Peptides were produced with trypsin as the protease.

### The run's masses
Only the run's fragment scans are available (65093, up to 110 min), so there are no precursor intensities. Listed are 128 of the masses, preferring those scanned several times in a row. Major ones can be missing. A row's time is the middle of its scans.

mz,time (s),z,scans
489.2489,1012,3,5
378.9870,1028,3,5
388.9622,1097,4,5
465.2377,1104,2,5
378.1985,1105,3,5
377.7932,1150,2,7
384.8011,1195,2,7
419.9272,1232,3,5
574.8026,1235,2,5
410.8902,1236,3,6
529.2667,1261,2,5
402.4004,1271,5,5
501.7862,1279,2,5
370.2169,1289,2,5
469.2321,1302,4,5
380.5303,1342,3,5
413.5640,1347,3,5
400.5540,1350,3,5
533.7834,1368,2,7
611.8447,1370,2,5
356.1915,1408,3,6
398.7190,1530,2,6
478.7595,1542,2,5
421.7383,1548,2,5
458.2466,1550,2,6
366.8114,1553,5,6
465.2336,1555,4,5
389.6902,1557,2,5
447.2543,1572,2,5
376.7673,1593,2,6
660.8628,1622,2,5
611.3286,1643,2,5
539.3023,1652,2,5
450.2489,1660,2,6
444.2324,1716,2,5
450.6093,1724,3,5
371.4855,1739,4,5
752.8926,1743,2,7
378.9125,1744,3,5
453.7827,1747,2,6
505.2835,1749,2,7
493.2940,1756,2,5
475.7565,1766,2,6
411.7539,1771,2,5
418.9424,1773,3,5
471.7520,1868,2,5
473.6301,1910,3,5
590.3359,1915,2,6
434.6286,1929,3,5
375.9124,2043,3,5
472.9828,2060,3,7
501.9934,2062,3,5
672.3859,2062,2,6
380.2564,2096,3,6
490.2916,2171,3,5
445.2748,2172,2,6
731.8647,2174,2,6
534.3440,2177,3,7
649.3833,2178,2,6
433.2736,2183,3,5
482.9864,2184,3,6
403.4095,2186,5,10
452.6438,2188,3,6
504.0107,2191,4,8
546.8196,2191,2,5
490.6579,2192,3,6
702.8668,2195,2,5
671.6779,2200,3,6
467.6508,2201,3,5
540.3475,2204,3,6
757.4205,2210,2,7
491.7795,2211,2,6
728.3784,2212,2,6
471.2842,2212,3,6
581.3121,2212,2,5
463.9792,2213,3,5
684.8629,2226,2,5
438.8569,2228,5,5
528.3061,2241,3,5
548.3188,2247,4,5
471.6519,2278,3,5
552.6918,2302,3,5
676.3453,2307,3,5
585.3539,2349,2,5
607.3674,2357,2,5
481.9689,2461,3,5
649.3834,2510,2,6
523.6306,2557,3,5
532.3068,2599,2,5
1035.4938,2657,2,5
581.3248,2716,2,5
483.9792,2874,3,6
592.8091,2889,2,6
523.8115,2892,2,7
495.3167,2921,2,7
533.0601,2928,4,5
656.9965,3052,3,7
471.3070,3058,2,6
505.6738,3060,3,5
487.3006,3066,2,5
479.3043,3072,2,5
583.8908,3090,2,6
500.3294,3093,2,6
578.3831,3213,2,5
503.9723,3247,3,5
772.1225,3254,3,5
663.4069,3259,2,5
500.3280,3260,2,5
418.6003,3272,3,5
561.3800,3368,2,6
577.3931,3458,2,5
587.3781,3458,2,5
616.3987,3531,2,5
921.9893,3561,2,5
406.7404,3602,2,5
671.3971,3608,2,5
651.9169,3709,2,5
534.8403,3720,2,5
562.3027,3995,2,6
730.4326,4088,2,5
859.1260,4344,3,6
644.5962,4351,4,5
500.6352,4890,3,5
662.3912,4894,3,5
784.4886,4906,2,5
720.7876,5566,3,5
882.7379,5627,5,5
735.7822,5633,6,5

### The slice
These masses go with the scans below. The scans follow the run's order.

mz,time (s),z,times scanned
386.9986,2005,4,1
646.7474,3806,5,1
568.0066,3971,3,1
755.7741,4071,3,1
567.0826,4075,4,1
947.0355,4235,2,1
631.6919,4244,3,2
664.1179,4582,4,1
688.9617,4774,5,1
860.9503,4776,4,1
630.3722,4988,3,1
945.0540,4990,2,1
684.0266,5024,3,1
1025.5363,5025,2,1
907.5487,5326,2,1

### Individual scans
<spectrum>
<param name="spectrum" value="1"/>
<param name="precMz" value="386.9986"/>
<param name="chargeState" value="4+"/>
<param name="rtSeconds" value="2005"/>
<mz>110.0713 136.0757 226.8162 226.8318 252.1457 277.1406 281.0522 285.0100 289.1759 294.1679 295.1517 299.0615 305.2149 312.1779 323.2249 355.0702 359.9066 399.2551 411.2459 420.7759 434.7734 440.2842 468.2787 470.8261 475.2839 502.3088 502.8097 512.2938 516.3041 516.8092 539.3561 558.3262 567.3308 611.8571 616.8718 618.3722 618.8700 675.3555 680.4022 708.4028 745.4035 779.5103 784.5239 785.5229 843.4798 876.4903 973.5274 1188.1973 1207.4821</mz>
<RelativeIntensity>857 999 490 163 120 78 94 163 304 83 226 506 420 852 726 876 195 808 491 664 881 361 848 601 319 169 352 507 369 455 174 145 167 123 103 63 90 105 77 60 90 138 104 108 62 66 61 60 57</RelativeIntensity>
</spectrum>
Assignment: none found

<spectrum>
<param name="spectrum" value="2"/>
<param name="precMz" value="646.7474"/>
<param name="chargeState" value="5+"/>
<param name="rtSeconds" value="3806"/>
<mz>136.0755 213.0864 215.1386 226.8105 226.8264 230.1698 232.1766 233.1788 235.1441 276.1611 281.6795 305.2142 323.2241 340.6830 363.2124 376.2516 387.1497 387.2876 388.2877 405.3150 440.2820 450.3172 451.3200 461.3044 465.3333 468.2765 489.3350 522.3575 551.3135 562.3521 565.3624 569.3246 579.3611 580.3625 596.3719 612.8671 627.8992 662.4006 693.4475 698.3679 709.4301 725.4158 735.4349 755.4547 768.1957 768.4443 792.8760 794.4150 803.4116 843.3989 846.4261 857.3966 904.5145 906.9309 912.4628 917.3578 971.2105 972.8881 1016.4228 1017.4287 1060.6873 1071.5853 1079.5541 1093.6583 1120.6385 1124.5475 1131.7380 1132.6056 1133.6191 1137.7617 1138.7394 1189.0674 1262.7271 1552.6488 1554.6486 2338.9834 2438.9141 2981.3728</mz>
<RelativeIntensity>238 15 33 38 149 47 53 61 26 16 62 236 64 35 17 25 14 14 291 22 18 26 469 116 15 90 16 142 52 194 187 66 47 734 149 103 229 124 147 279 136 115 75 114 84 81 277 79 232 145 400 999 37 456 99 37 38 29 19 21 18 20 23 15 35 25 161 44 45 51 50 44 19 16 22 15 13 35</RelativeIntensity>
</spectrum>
Assignment: [TMTpro]-YTEVDGNRDTEEVYK[TMTpro]EIEK[TMTpro] - 99%
Ions assigned: 451.3200 is y1 | 580.3625 is y2 | 693.4475 is y3 | 627.8992 is y5^2 | 709.4301 is y6^2 | 468.2765 is b1 | 569.3246 is b2 | 698.3679 is b3 | 912.4628 is b5 | 792.8760 is b11^2 | 857.3966 is b12^2 | 906.9309 is b13^2 | 803.4116 is b15^3 | 846.4261 is b16^3 | 562.3521 is y2-H2O | 281.6795 is y2-H2O^2 | 551.3135 is b2-H2O | 440.2820 is a1 | 596.3719 is int(YK[TMTpro]) | 725.4158 is int(YK[TMTpro]E) | 136.0755 is Y immonium | 305.2142 is cleaved tag

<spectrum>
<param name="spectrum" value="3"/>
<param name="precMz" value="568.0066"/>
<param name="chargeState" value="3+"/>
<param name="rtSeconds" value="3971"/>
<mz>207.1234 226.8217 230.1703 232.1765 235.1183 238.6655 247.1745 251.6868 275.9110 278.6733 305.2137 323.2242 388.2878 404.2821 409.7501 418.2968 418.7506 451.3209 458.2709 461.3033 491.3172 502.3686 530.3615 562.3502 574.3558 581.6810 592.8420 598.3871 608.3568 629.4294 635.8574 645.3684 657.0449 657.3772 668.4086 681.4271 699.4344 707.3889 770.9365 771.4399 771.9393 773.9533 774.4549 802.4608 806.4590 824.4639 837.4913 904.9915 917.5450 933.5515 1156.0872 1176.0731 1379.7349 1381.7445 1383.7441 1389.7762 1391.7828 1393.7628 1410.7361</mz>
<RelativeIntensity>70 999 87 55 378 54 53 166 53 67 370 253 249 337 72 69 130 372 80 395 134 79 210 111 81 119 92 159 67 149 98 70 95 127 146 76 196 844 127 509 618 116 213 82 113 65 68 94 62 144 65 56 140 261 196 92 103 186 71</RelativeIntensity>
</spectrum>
Assignment: no peptide assigned

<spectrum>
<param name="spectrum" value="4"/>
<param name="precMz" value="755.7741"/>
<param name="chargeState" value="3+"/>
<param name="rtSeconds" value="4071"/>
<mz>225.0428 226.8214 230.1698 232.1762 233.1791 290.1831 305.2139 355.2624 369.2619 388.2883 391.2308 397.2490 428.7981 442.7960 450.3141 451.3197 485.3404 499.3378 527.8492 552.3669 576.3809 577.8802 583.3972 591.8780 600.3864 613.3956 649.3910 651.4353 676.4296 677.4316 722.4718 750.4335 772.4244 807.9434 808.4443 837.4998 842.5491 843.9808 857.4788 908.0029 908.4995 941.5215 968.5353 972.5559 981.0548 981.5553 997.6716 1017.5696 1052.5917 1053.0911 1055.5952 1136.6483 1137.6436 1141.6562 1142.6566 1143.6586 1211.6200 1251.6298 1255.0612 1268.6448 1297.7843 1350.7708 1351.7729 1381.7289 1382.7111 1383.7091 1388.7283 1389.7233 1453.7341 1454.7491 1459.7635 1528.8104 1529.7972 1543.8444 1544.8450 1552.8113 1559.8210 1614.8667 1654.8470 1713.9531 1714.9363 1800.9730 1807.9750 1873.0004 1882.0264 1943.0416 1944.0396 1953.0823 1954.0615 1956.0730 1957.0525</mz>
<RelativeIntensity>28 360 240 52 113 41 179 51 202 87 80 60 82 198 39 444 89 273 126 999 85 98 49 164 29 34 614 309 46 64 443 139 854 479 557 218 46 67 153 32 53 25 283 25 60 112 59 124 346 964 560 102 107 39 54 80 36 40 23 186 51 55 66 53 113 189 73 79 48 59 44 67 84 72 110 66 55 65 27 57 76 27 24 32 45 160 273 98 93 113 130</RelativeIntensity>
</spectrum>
Assignment: [TMTpro]-K[TMTpro]FLGQDMDAVTK[TMTpro] - 99%
Ions assigned: 451.3197 is y1 | 552.3669 is y2 | 651.4353 is y3 | 722.4718 is y4 | 837.4998 is y5 | 968.5353 is y6 | 1211.6200 is y8 | 1268.6448 is y9 | 1381.7289 is y10 | 1528.8104 is y11 | 369.2619 is b1^2 | 442.7960 is b2^2 | 997.6716 is b3 | 499.3378 is b3^2 | 527.8492 is b4^2 | 591.8780 is b5^2 | 1297.7843 is b6 | 649.3910 is b6^2 | 1543.8444 is b8 | 772.4244 is b8^2 | 1614.8667 is b9 | 807.9434 is b9^2 | 1713.9531 is b10 | 857.4788 is b10^2 | 908.0029 is b11^2 | 1251.6298 is y9-NH3 | 305.2139 is cleaved tag | 808.4443 is b9^2 13C | 908.4995 is b11^2 13C | 1544.8450 is b8 13C

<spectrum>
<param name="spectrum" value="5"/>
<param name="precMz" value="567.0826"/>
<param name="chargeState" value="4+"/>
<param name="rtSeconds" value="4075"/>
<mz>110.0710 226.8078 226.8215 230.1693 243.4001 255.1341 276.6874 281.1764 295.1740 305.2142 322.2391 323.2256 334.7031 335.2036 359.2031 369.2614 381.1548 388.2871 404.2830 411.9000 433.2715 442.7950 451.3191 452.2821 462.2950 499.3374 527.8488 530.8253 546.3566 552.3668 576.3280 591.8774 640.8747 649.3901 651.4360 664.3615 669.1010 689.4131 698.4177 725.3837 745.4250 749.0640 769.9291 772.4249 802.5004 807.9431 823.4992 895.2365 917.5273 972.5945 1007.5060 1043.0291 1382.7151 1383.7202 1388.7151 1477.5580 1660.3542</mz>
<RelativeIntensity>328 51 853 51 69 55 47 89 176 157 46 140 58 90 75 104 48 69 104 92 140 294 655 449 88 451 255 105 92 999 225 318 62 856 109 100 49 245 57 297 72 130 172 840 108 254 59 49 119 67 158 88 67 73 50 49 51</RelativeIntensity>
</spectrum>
Same neutral mass as scan 4, in a different charge state and at about the same time. Shared peaks include that scan's b4^2, b5^2, b6^2, b8^2, b9^2, y1, y2 and y3.
Assignment: [TMTpro]-K[TMTpro]FLGQDMDAVTK[TMTpro] - 99%
Ions assigned: 451.3191 is y1 | 552.3668 is y2 | 276.6874 is y2^2 | 651.4360 is y3 | 369.2614 is b1^2 | 442.7950 is b2^2 | 499.3374 is b3^2 | 527.8488 is b4^2 | 591.8774 is b5^2 | 649.3901 is b6^2 | 772.4249 is b8^2 | 807.9431 is b9^2 | 640.8747 is b6-NH3^2 | 305.2142 is cleaved tag

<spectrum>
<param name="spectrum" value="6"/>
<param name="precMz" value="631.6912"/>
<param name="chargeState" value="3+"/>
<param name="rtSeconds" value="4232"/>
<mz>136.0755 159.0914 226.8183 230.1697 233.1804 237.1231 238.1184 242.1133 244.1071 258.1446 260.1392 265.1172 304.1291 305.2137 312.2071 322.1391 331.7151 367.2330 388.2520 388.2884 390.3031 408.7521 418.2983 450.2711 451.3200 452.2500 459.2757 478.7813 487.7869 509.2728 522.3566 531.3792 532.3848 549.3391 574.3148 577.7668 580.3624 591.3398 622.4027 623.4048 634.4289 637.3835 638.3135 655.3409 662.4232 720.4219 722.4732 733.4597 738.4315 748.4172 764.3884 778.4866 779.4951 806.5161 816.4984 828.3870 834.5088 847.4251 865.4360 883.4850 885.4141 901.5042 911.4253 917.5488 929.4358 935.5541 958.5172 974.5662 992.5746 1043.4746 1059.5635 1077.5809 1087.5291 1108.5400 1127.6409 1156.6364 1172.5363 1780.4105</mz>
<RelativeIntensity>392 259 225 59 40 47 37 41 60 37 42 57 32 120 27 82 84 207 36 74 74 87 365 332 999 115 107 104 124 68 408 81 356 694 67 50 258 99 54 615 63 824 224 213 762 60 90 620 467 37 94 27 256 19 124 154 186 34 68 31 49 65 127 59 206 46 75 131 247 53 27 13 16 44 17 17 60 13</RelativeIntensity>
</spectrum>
Assignment: [TMTpro]-IMIATTGYTGEK[TMTpro] - 99%
Ions assigned: 451.3200 is y1 | 580.3624 is y2 | 637.3835 is y3 | 738.4315 is y4 | 958.5172 is y6 | 1059.5635 is y7 | 418.2983 is b1 | 549.3391 is b2 | 662.4232 is b3 | 733.4597 is b4 | 834.5088 is b5 | 935.5541 is b6 | 992.5746 is b7 | 720.4219 is y4-H2O | 883.4850 is y5-H2O | 816.4984 is b5-H2O | 917.5488 is b6-H2O | 974.5662 is b7-H2O | 390.3031 is a1 | 634.4289 is a3 | 806.5161 is a5 | 237.1231 is int(YT-CO) | 265.1172 is int(YT) | 304.1291 is int(TGY-H2O) | 322.1391 is int(TGY) | 136.0755 is Y immonium | 305.2137 is cleaved tag

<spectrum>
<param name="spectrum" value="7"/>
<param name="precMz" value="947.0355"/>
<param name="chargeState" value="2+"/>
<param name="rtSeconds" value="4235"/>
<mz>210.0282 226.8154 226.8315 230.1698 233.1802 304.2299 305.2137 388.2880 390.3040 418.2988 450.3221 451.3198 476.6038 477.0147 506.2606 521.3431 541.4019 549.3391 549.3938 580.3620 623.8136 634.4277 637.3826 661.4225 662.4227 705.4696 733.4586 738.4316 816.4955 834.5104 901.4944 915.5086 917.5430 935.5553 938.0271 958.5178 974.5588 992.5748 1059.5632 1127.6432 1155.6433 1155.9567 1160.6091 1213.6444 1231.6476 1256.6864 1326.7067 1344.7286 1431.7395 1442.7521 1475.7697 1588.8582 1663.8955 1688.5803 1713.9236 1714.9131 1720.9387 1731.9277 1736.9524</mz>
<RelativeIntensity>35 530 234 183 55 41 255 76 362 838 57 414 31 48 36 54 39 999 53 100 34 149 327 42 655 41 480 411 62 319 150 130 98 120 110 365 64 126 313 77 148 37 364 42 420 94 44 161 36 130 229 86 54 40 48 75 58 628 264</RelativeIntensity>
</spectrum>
The same neutral mass as scan 6, in a different charge state and at about the same time. Shared peaks include that scan's b6, b7, y1, y2, y3, y4, y6 and y7.
Assignment: [TMTpro]-IMIATTGYTGEK[TMTpro] - 99%
Ions assigned: 451.3198 is y1 | 580.3620 is y2 | 637.3826 is y3 | 738.4316 is y4 | 901.4944 is y5 | 958.5178 is y6 | 1059.5632 is y7 | 1160.6091 is y8 | 1231.6476 is y9 | 1344.7286 is y10 | 1475.7697 is y11 | 418.2988 is b1 | 549.3391 is b2 | 662.4227 is b3 | 733.4586 is b4 | 834.5104 is b5 | 935.5553 is b6 | 992.5748 is b7 | 1155.6433 is b8 | 1256.6864 is b9 | 1442.7521 is b11 | 1213.6444 is y9-H2O | 816.4955 is b5-H2O | 917.5430 is b6-H2O | 974.5588 is b7-H2O | 390.3040 is a1 | 521.3431 is a2 | 634.4277 is a3 | 705.4696 is a4 | 1127.6432 is a8 | 938.0271 is prec-H2O^2 | 305.2137 is cleaved tag

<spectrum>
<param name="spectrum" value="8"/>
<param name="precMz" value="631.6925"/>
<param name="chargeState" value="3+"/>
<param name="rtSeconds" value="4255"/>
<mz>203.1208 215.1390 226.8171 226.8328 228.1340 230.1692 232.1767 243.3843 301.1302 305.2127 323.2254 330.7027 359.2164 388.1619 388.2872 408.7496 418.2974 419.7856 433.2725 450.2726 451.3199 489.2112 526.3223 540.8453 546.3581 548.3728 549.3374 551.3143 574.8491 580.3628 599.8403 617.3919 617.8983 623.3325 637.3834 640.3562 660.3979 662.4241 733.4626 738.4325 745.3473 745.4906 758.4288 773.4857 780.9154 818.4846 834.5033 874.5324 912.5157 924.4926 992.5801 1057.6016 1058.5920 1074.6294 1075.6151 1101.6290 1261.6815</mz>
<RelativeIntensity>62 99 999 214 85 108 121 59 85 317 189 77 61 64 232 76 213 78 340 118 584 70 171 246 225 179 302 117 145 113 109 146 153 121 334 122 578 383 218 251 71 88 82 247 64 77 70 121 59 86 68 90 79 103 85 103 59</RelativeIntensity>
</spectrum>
Same neutral mass as scan 7, at another charge and at about the same time. The peaks in common include scan 7's b3, b4, b5, b7, y1, y2, y3 and y4.
Assignment: [TMTpro]-IMIATTGYTGEK[TMTpro] - 99%
Ions assigned: 451.3199 is y1 | 580.3628 is y2 | 637.3834 is y3 | 738.4325 is y4 | 418.2974 is b1 | 549.3374 is b2 | 662.4241 is b3 | 733.4626 is b4 | 834.5033 is b5 | 992.5801 is b7 | 305.2127 is cleaved tag

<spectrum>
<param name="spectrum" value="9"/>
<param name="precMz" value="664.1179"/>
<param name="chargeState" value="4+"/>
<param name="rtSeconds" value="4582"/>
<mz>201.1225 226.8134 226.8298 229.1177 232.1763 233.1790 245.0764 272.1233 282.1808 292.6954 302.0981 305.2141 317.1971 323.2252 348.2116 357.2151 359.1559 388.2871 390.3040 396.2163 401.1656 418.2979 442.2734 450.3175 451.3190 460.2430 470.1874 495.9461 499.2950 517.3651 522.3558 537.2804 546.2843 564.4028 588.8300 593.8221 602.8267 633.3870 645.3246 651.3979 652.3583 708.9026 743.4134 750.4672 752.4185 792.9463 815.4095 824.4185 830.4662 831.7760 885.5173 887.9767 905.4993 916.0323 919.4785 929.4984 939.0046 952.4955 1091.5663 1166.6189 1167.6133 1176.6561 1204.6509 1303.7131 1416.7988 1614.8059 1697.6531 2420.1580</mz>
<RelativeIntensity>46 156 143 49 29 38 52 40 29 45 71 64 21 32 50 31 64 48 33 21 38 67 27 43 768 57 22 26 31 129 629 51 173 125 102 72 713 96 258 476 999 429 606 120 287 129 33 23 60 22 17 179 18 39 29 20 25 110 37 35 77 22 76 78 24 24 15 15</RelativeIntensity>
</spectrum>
Assignment: [TMTpro]-DRVEDATLVLSVGDEVEAK[TMTpro] - 99%
Ions assigned: 451.3190 is y1 | 522.3558 is y2 | 651.3979 is y3 | 750.4672 is y4 | 919.4785 is b5 | 460.2430 is b5^2 | 1091.5663 is b7 | 546.2843 is b7^2 | 1204.6509 is b8 | 602.8267 is b8^2 | 1303.7131 is b9 | 652.3583 is b9^2 | 1416.7988 is b10 | 708.9026 is b10^2 | 752.4185 is b11^2 | 830.4662 is b13^2 | 887.9767 is b14^2 | 952.4955 is b15^2 | 633.3870 is y3-H2O | 317.1971 is y3-H2O^2 | 537.2804 is b7-H2O^2 | 593.8221 is b8-H2O^2 | 743.4134 is b11-H2O^2 | 792.9463 is b12-H2O^2 | 1176.6561 is a8 | 201.1225 is int(LS) | 229.1177 is int(VE) | 245.0764 is int(ED) | 272.1233 is int(VGD) | 302.0981 is int(GDE) | 357.2151 is int(LSVG) | 359.1559 is int(SVGD) | 401.1656 is int(VGDE) | 305.2141 is cleaved tag

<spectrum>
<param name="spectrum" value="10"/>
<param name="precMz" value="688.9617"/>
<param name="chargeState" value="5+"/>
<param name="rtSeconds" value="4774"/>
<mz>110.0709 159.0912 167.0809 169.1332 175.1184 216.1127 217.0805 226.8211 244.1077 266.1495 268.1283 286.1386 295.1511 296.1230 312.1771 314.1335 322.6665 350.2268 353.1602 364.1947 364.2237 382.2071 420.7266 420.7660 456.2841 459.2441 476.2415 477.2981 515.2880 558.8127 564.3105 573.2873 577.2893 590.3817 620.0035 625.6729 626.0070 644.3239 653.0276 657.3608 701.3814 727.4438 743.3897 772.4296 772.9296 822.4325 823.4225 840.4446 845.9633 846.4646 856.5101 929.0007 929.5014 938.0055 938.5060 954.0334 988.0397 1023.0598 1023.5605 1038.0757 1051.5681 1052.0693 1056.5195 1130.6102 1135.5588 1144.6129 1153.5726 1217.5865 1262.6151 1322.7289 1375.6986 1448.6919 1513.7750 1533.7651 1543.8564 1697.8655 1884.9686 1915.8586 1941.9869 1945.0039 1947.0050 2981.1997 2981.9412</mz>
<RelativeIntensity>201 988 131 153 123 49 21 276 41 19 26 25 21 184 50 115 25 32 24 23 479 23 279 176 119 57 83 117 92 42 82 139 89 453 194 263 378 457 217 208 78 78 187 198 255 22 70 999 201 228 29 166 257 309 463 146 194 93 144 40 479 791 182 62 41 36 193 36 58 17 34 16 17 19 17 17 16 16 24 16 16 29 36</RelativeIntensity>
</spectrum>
Assignment: [TMTpro]-TALHLATYRPDFPSVAGWPSEPVANFHR - 99%
Ions assigned: 175.1184 is y1 | 312.1771 is y2 | 459.2441 is y3 | 573.2873 is y4 | 644.3239 is y5 | 322.6665 is y5^2 | 743.3897 is y6 | 840.4446 is y7 | 420.7266 is y7^2 | 1056.5195 is y9 | 1153.5726 is y10 | 577.2893 is y10^2 | 477.2981 is b2 | 590.3817 is b3 | 727.4438 is b4 | 364.2237 is b4^2 | 420.7660 is b5^2 | 456.2841 is b6^2 | 1543.8564 is b11 | 772.4296 is b11^2 | 515.2880 is b11^3 | 845.9633 is b12^2 | 564.3105 is b12^3 | 938.0055 is b14^2 | 625.6729 is b14^3 | 1023.0598 is b16^2 | 1051.5681 is b17^2 | 701.3814 is b17^3 | 1144.6129 is b18^2 | 295.1511 is y2-NH3 | 823.4225 is y7-NH3 | 476.2415 is y8-H2O^2 | 1135.5588 is y10-H2O | 929.0007 is b14-H2O^2 | 216.1127 is int(GW-CO) | 217.0805 is int(SE) | 244.1077 is int(GW) | 296.1230 is int(PSE-H2O) | 314.1335 is int(PSE) | 382.2071 is int(PVAN) | 110.0709 is H immonium | 159.0912 is W immonium | 626.0070 is b14^3 13C | 772.9296 is b11^2 13C | 846.4646 is b12^2 13C | 929.5014 is b14-H2O^2 13C | 938.5060 is b14^2 13C | 1023.5605 is b16^2 13C | 1052.0693 is b17^2 13C

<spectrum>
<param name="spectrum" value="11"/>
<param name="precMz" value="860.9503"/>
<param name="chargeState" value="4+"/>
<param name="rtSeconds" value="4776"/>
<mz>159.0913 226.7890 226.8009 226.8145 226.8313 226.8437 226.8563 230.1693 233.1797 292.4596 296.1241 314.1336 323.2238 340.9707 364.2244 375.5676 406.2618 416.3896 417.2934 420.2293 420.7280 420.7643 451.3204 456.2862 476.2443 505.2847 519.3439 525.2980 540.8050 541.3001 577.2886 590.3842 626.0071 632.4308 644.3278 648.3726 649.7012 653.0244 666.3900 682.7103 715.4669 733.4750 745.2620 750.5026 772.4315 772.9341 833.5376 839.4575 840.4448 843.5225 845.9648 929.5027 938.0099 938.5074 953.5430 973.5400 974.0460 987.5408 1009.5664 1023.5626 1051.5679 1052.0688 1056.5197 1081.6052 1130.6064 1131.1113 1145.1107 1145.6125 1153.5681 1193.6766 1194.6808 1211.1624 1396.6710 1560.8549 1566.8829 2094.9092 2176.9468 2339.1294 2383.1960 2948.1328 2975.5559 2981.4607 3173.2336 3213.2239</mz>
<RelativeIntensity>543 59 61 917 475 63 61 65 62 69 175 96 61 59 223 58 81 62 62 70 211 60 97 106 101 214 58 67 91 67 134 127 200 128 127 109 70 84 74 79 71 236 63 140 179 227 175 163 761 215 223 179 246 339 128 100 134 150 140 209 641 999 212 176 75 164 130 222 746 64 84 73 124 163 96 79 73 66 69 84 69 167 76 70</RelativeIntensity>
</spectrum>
Same neutral mass as scan 10, at another charge and at about the same time. Shared peaks include that scan's b14^2, b17^2, y5, y7, y7^2, y9, y10 and y10^2.
Assignment: [TMTpro]-TALHLATYRPDFPSVAGWPSEPVANFHR - 99%
Ions assigned: 644.3278 is y5 | 840.4448 is y7 | 420.7280 is y7^2 | 1056.5197 is y9 | 1153.5681 is y10 | 577.2886 is y10^2 | 1396.6710 is y12 | 406.2618 is b1 | 590.3842 is b3 | 364.2244 is b4^2 | 420.7643 is b5^2 | 456.2862 is b6^2 | 666.3900 is b9^2 | 772.4315 is b11^2 | 845.9648 is b12^2 | 938.0099 is b14^2 | 987.5408 is b15^2 | 1051.5679 is b17^2 | 476.2443 is y8-H2O^2 | 929.5027 is b14-NH3^2 | 296.1241 is int(PSE-H2O) | 314.1336 is int(PSE) | 159.0913 is W immonium | 772.9341 is b11^2 13C | 938.5074 is b14^2 13C | 1052.0688 is b17^2 13C

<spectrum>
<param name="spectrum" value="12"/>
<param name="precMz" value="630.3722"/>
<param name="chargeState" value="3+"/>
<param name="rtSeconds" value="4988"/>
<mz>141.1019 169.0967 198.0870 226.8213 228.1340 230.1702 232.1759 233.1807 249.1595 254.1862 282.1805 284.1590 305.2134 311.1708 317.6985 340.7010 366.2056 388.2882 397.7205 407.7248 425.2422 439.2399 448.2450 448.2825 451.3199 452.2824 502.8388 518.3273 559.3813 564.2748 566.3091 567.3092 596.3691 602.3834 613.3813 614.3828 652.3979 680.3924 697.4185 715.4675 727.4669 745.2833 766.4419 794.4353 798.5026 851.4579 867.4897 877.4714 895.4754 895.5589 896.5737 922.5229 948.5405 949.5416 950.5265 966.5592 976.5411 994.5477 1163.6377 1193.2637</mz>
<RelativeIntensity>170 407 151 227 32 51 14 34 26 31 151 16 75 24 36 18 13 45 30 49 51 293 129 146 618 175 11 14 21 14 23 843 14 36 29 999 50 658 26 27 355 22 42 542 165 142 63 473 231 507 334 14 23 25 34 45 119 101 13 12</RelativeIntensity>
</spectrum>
Assignment: [TMTpro]-FDLNTVPAIYK[TMTpro] - 99%
Ions assigned: 451.3199 is y1 | 614.3828 is y2 | 727.4669 is y3 | 798.5026 is y4 | 895.5589 is y5 | 448.2825 is y5^2 | 452.2824 is b1 | 567.3092 is b2 | 680.3924 is b3 | 794.4353 is b4 | 895.4754 is b5 | 994.5477 is b6 | 596.3691 is y2-H2O | 877.4714 is b5-H2O | 976.5411 is b6-H2O | 652.3979 is a3 | 766.4419 is a4 | 867.4897 is a5 | 966.5592 is a6 | 141.1019 is int(PA-CO) | 169.0967 is int(PA) | 228.1340 is int(LN) | 282.1805 is int(PAI) | 305.2134 is cleaved tag

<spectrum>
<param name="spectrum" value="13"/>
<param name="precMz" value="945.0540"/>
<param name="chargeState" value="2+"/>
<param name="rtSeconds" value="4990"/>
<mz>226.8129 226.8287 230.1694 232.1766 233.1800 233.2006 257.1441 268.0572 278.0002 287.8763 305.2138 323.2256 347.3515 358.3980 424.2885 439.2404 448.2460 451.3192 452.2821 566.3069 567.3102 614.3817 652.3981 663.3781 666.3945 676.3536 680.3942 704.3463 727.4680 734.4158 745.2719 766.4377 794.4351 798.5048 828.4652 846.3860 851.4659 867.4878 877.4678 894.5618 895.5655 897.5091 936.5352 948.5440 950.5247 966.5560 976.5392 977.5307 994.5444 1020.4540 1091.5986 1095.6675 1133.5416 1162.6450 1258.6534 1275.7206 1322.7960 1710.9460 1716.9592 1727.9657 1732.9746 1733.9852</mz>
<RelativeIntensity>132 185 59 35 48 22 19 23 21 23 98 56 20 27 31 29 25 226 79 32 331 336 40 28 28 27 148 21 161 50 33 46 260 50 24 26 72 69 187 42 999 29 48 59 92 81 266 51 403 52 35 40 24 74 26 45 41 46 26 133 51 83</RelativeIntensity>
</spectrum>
Same neutral mass as scan 12, at another charge and at about the same time. The peaks in common include scan 12's b3, b4, b6, y1, y2, y3, y4 and y5.
Assignment: [TMTpro]-FDLNTVPAIYK[TMTpro] - 99%
Ions assigned: 451.3192 is y1 | 614.3817 is y2 | 727.4680 is y3 | 798.5048 is y4 | 895.5655 is y5 | 1095.6675 is y7 | 1322.7960 is y9 | 452.2821 is b1 | 567.3102 is b2 | 680.3942 is b3 | 794.4351 is b4 | 994.5444 is b6 | 1091.5986 is b7 | 1162.6450 is b8 | 1275.7206 is b9 | 877.4678 is b5-H2O | 976.5392 is b6-H2O | 977.5307 is b6-NH3 | 424.2885 is a1 | 652.3981 is a3 | 766.4377 is a4 | 966.5560 is a6 | 936.5352 is prec-NH3^2 | 305.2138 is cleaved tag

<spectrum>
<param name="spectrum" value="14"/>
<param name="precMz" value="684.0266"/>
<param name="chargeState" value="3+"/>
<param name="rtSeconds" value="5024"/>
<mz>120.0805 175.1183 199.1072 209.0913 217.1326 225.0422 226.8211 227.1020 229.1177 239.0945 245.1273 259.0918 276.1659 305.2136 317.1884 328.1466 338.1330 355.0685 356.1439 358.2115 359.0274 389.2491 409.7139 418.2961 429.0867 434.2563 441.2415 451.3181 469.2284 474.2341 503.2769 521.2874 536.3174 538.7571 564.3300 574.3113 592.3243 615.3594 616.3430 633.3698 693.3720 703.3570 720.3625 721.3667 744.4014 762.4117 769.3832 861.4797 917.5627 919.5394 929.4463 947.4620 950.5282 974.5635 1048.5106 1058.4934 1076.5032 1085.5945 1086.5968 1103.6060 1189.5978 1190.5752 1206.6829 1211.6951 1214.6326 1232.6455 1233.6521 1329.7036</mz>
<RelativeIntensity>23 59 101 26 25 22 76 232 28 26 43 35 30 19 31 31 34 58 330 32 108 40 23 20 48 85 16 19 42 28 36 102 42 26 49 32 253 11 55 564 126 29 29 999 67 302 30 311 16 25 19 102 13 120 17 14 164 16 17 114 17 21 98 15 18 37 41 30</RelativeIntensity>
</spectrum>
Assignment: [TMTpro]-ESAEPEELVEPFLTR - 99%
Ions assigned: 175.1183 is y1 | 276.1659 is y2 | 389.2491 is y3 | 536.3174 is y4 | 633.3698 is y5 | 317.1884 is y5^2 | 762.4117 is y6 | 861.4797 is y7 | 974.5635 is y8 | 1103.6060 is y9 | 1232.6455 is y10 | 1329.7036 is y11 | 434.2563 is b1 | 521.2874 is b2 | 592.3243 is b3 | 721.3667 is b4 | 947.4620 is b6 | 1076.5032 is b7 | 1189.5978 is b8 | 615.3594 is y5-H2O | 616.3430 is y5-NH3 | 744.4014 is y6-H2O | 1085.5945 is y9-H2O | 1214.6326 is y10-H2O | 503.2769 is b2-H2O | 574.3113 is b3-H2O | 703.3570 is b4-H2O | 929.4463 is b6-H2O | 1058.4934 is b7-H2O | 564.3300 is a3 | 693.3720 is a4 | 1048.5106 is a7 | 199.1072 is int(EP-CO) | 209.0913 is int(EP-H2O) | 217.1326 is int(PF-CO) | 227.1020 is int(EP) | 229.1177 is int(VE) | 245.1273 is int(PF) | 259.0918 is int(EE) | 338.1330 is int(EPE-H2O) | 356.1439 is int(EPE) | 358.2115 is int(PFL) | 469.2284 is int(PEEL) | 120.0805 is F immonium | 305.2136 is cleaved tag | 1086.5968 is y9-H2O 13C | 1233.6521 is y10 13C

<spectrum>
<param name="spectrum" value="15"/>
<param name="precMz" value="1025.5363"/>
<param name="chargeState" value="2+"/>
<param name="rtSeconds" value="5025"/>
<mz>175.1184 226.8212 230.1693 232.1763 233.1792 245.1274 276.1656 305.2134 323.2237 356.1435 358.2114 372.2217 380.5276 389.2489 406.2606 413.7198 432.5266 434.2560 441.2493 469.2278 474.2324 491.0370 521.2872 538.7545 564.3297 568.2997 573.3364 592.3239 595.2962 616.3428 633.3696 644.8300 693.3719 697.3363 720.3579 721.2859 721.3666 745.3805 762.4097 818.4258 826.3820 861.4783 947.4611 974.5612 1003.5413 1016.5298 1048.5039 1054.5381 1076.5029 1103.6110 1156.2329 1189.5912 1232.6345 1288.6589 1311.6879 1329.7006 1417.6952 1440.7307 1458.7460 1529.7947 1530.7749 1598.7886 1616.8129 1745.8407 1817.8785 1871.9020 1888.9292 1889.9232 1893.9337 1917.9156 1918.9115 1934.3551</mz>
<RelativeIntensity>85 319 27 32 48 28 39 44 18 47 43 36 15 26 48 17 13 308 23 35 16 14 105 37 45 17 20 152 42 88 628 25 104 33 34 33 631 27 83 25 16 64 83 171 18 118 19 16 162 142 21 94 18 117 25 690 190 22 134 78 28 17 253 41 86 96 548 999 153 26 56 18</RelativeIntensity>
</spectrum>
The same neutral mass as scan 14, in a different charge state and at about the same time. The peaks in common include scan 14's y2, y3, y5, y6, y7, y8, y9 and y11.
Assignment: [TMTpro]-ESAEPEELVEPFLTR - 99%
Ions assigned: 175.1184 is y1 | 276.1656 is y2 | 389.2489 is y3 | 633.3696 is y5 | 762.4097 is y6 | 861.4783 is y7 | 974.5612 is y8 | 1103.6110 is y9 | 1329.7006 is y11 | 1458.7460 is y12 | 1616.8129 is y14 | 434.2560 is b1 | 521.2872 is b2 | 592.3239 is b3 | 721.3666 is b4 | 818.4258 is b5 | 947.4611 is b6 | 1076.5029 is b7 | 1189.5912 is b8 | 1288.6589 is b9 | 1417.6952 is b10 | 372.2217 is y3-NH3 | 616.3428 is y5-NH3 | 745.3805 is y6-NH3 | 1311.6879 is y11-H2O | 1440.7307 is y12-H2O | 1598.7886 is y14-H2O | 406.2606 is a1 | 564.3297 is a3 | 693.3719 is a4 | 1048.5039 is a7 | 1016.5298 is prec-H2O^2 | 245.1274 is int(PF) | 356.1435 is int(EPE) | 358.2114 is int(PFL) | 469.2278 is int(PEEL) | 568.2997 is int(PEELV) | 697.3363 is int(PEELVE) | 305.2134 is cleaved tag

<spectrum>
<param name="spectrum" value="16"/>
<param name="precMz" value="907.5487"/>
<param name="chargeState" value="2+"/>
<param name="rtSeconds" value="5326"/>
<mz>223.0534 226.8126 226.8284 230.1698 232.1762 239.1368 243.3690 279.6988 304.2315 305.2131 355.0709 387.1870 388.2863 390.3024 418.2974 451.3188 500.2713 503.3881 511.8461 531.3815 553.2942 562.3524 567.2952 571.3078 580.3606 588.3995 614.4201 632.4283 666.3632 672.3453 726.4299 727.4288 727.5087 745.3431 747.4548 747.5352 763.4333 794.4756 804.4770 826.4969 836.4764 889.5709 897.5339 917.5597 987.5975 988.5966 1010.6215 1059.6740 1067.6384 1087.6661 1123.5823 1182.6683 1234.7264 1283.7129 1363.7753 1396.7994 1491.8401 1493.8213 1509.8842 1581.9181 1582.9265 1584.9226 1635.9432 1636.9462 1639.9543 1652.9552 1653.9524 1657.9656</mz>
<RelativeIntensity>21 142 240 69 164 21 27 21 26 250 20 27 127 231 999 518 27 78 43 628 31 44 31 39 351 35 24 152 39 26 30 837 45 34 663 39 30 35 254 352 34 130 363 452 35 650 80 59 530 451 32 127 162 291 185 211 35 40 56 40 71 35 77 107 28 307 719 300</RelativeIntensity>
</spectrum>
Assignment: [TMTpro]-LITDGLAVFEK[TMTpro] - 99%
Ions assigned: 451.3188 is y1 | 580.3606 is y2 | 727.4288 is y3 | 826.4969 is y4 | 897.5339 is y5 | 1010.6215 is y6 | 1067.6384 is y7 | 1182.6683 is y8 | 1283.7129 is y9 | 1396.7994 is y10 | 418.2974 is b1 | 531.3815 is b2 | 632.4283 is b3 | 747.4548 is b4 | 804.4770 is b5 | 917.5597 is b6 | 988.5966 is b7 | 1087.6661 is b8 | 1234.7264 is b9 | 1363.7753 is b10 | 562.3524 is y2-H2O | 614.4201 is b3-H2O | 390.3024 is a1 | 503.3881 is a2 | 889.5709 is a6 | 1059.6740 is a8 | 387.1870 is int(ITDG) | 305.2131 is cleaved tag

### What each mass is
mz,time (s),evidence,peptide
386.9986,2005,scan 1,not assigned
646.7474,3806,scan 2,[TMTpro]-YTEVDGNRDTEEVYK[TMTpro]EIEK[TMTpro]
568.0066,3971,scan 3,not assigned
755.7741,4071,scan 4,[TMTpro]-K[TMTpro]FLGQDMDAVTK[TMTpro]
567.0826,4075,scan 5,[TMTpro]-K[TMTpro]FLGQDMDAVTK[TMTpro]
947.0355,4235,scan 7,[TMTpro]-IMIATTGYTGEK[TMTpro]
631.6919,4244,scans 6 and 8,[TMTpro]-IMIATTGYTGEK[TMTpro]
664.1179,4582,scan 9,[TMTpro]-DRVEDATLVLSVGDEVEAK[TMTpro]
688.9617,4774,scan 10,[TMTpro]-TALHLATYRPDFPSVAGWPSEPVANFHR
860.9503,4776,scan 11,[TMTpro]-TALHLATYRPDFPSVAGWPSEPVANFHR
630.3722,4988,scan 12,[TMTpro]-FDLNTVPAIYK[TMTpro]
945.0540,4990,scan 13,[TMTpro]-FDLNTVPAIYK[TMTpro]
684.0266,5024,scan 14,[TMTpro]-ESAEPEELVEPFLTR
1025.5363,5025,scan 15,[TMTpro]-ESAEPEELVEPFLTR
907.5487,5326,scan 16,[TMTpro]-LITDGLAVFEK[TMTpro]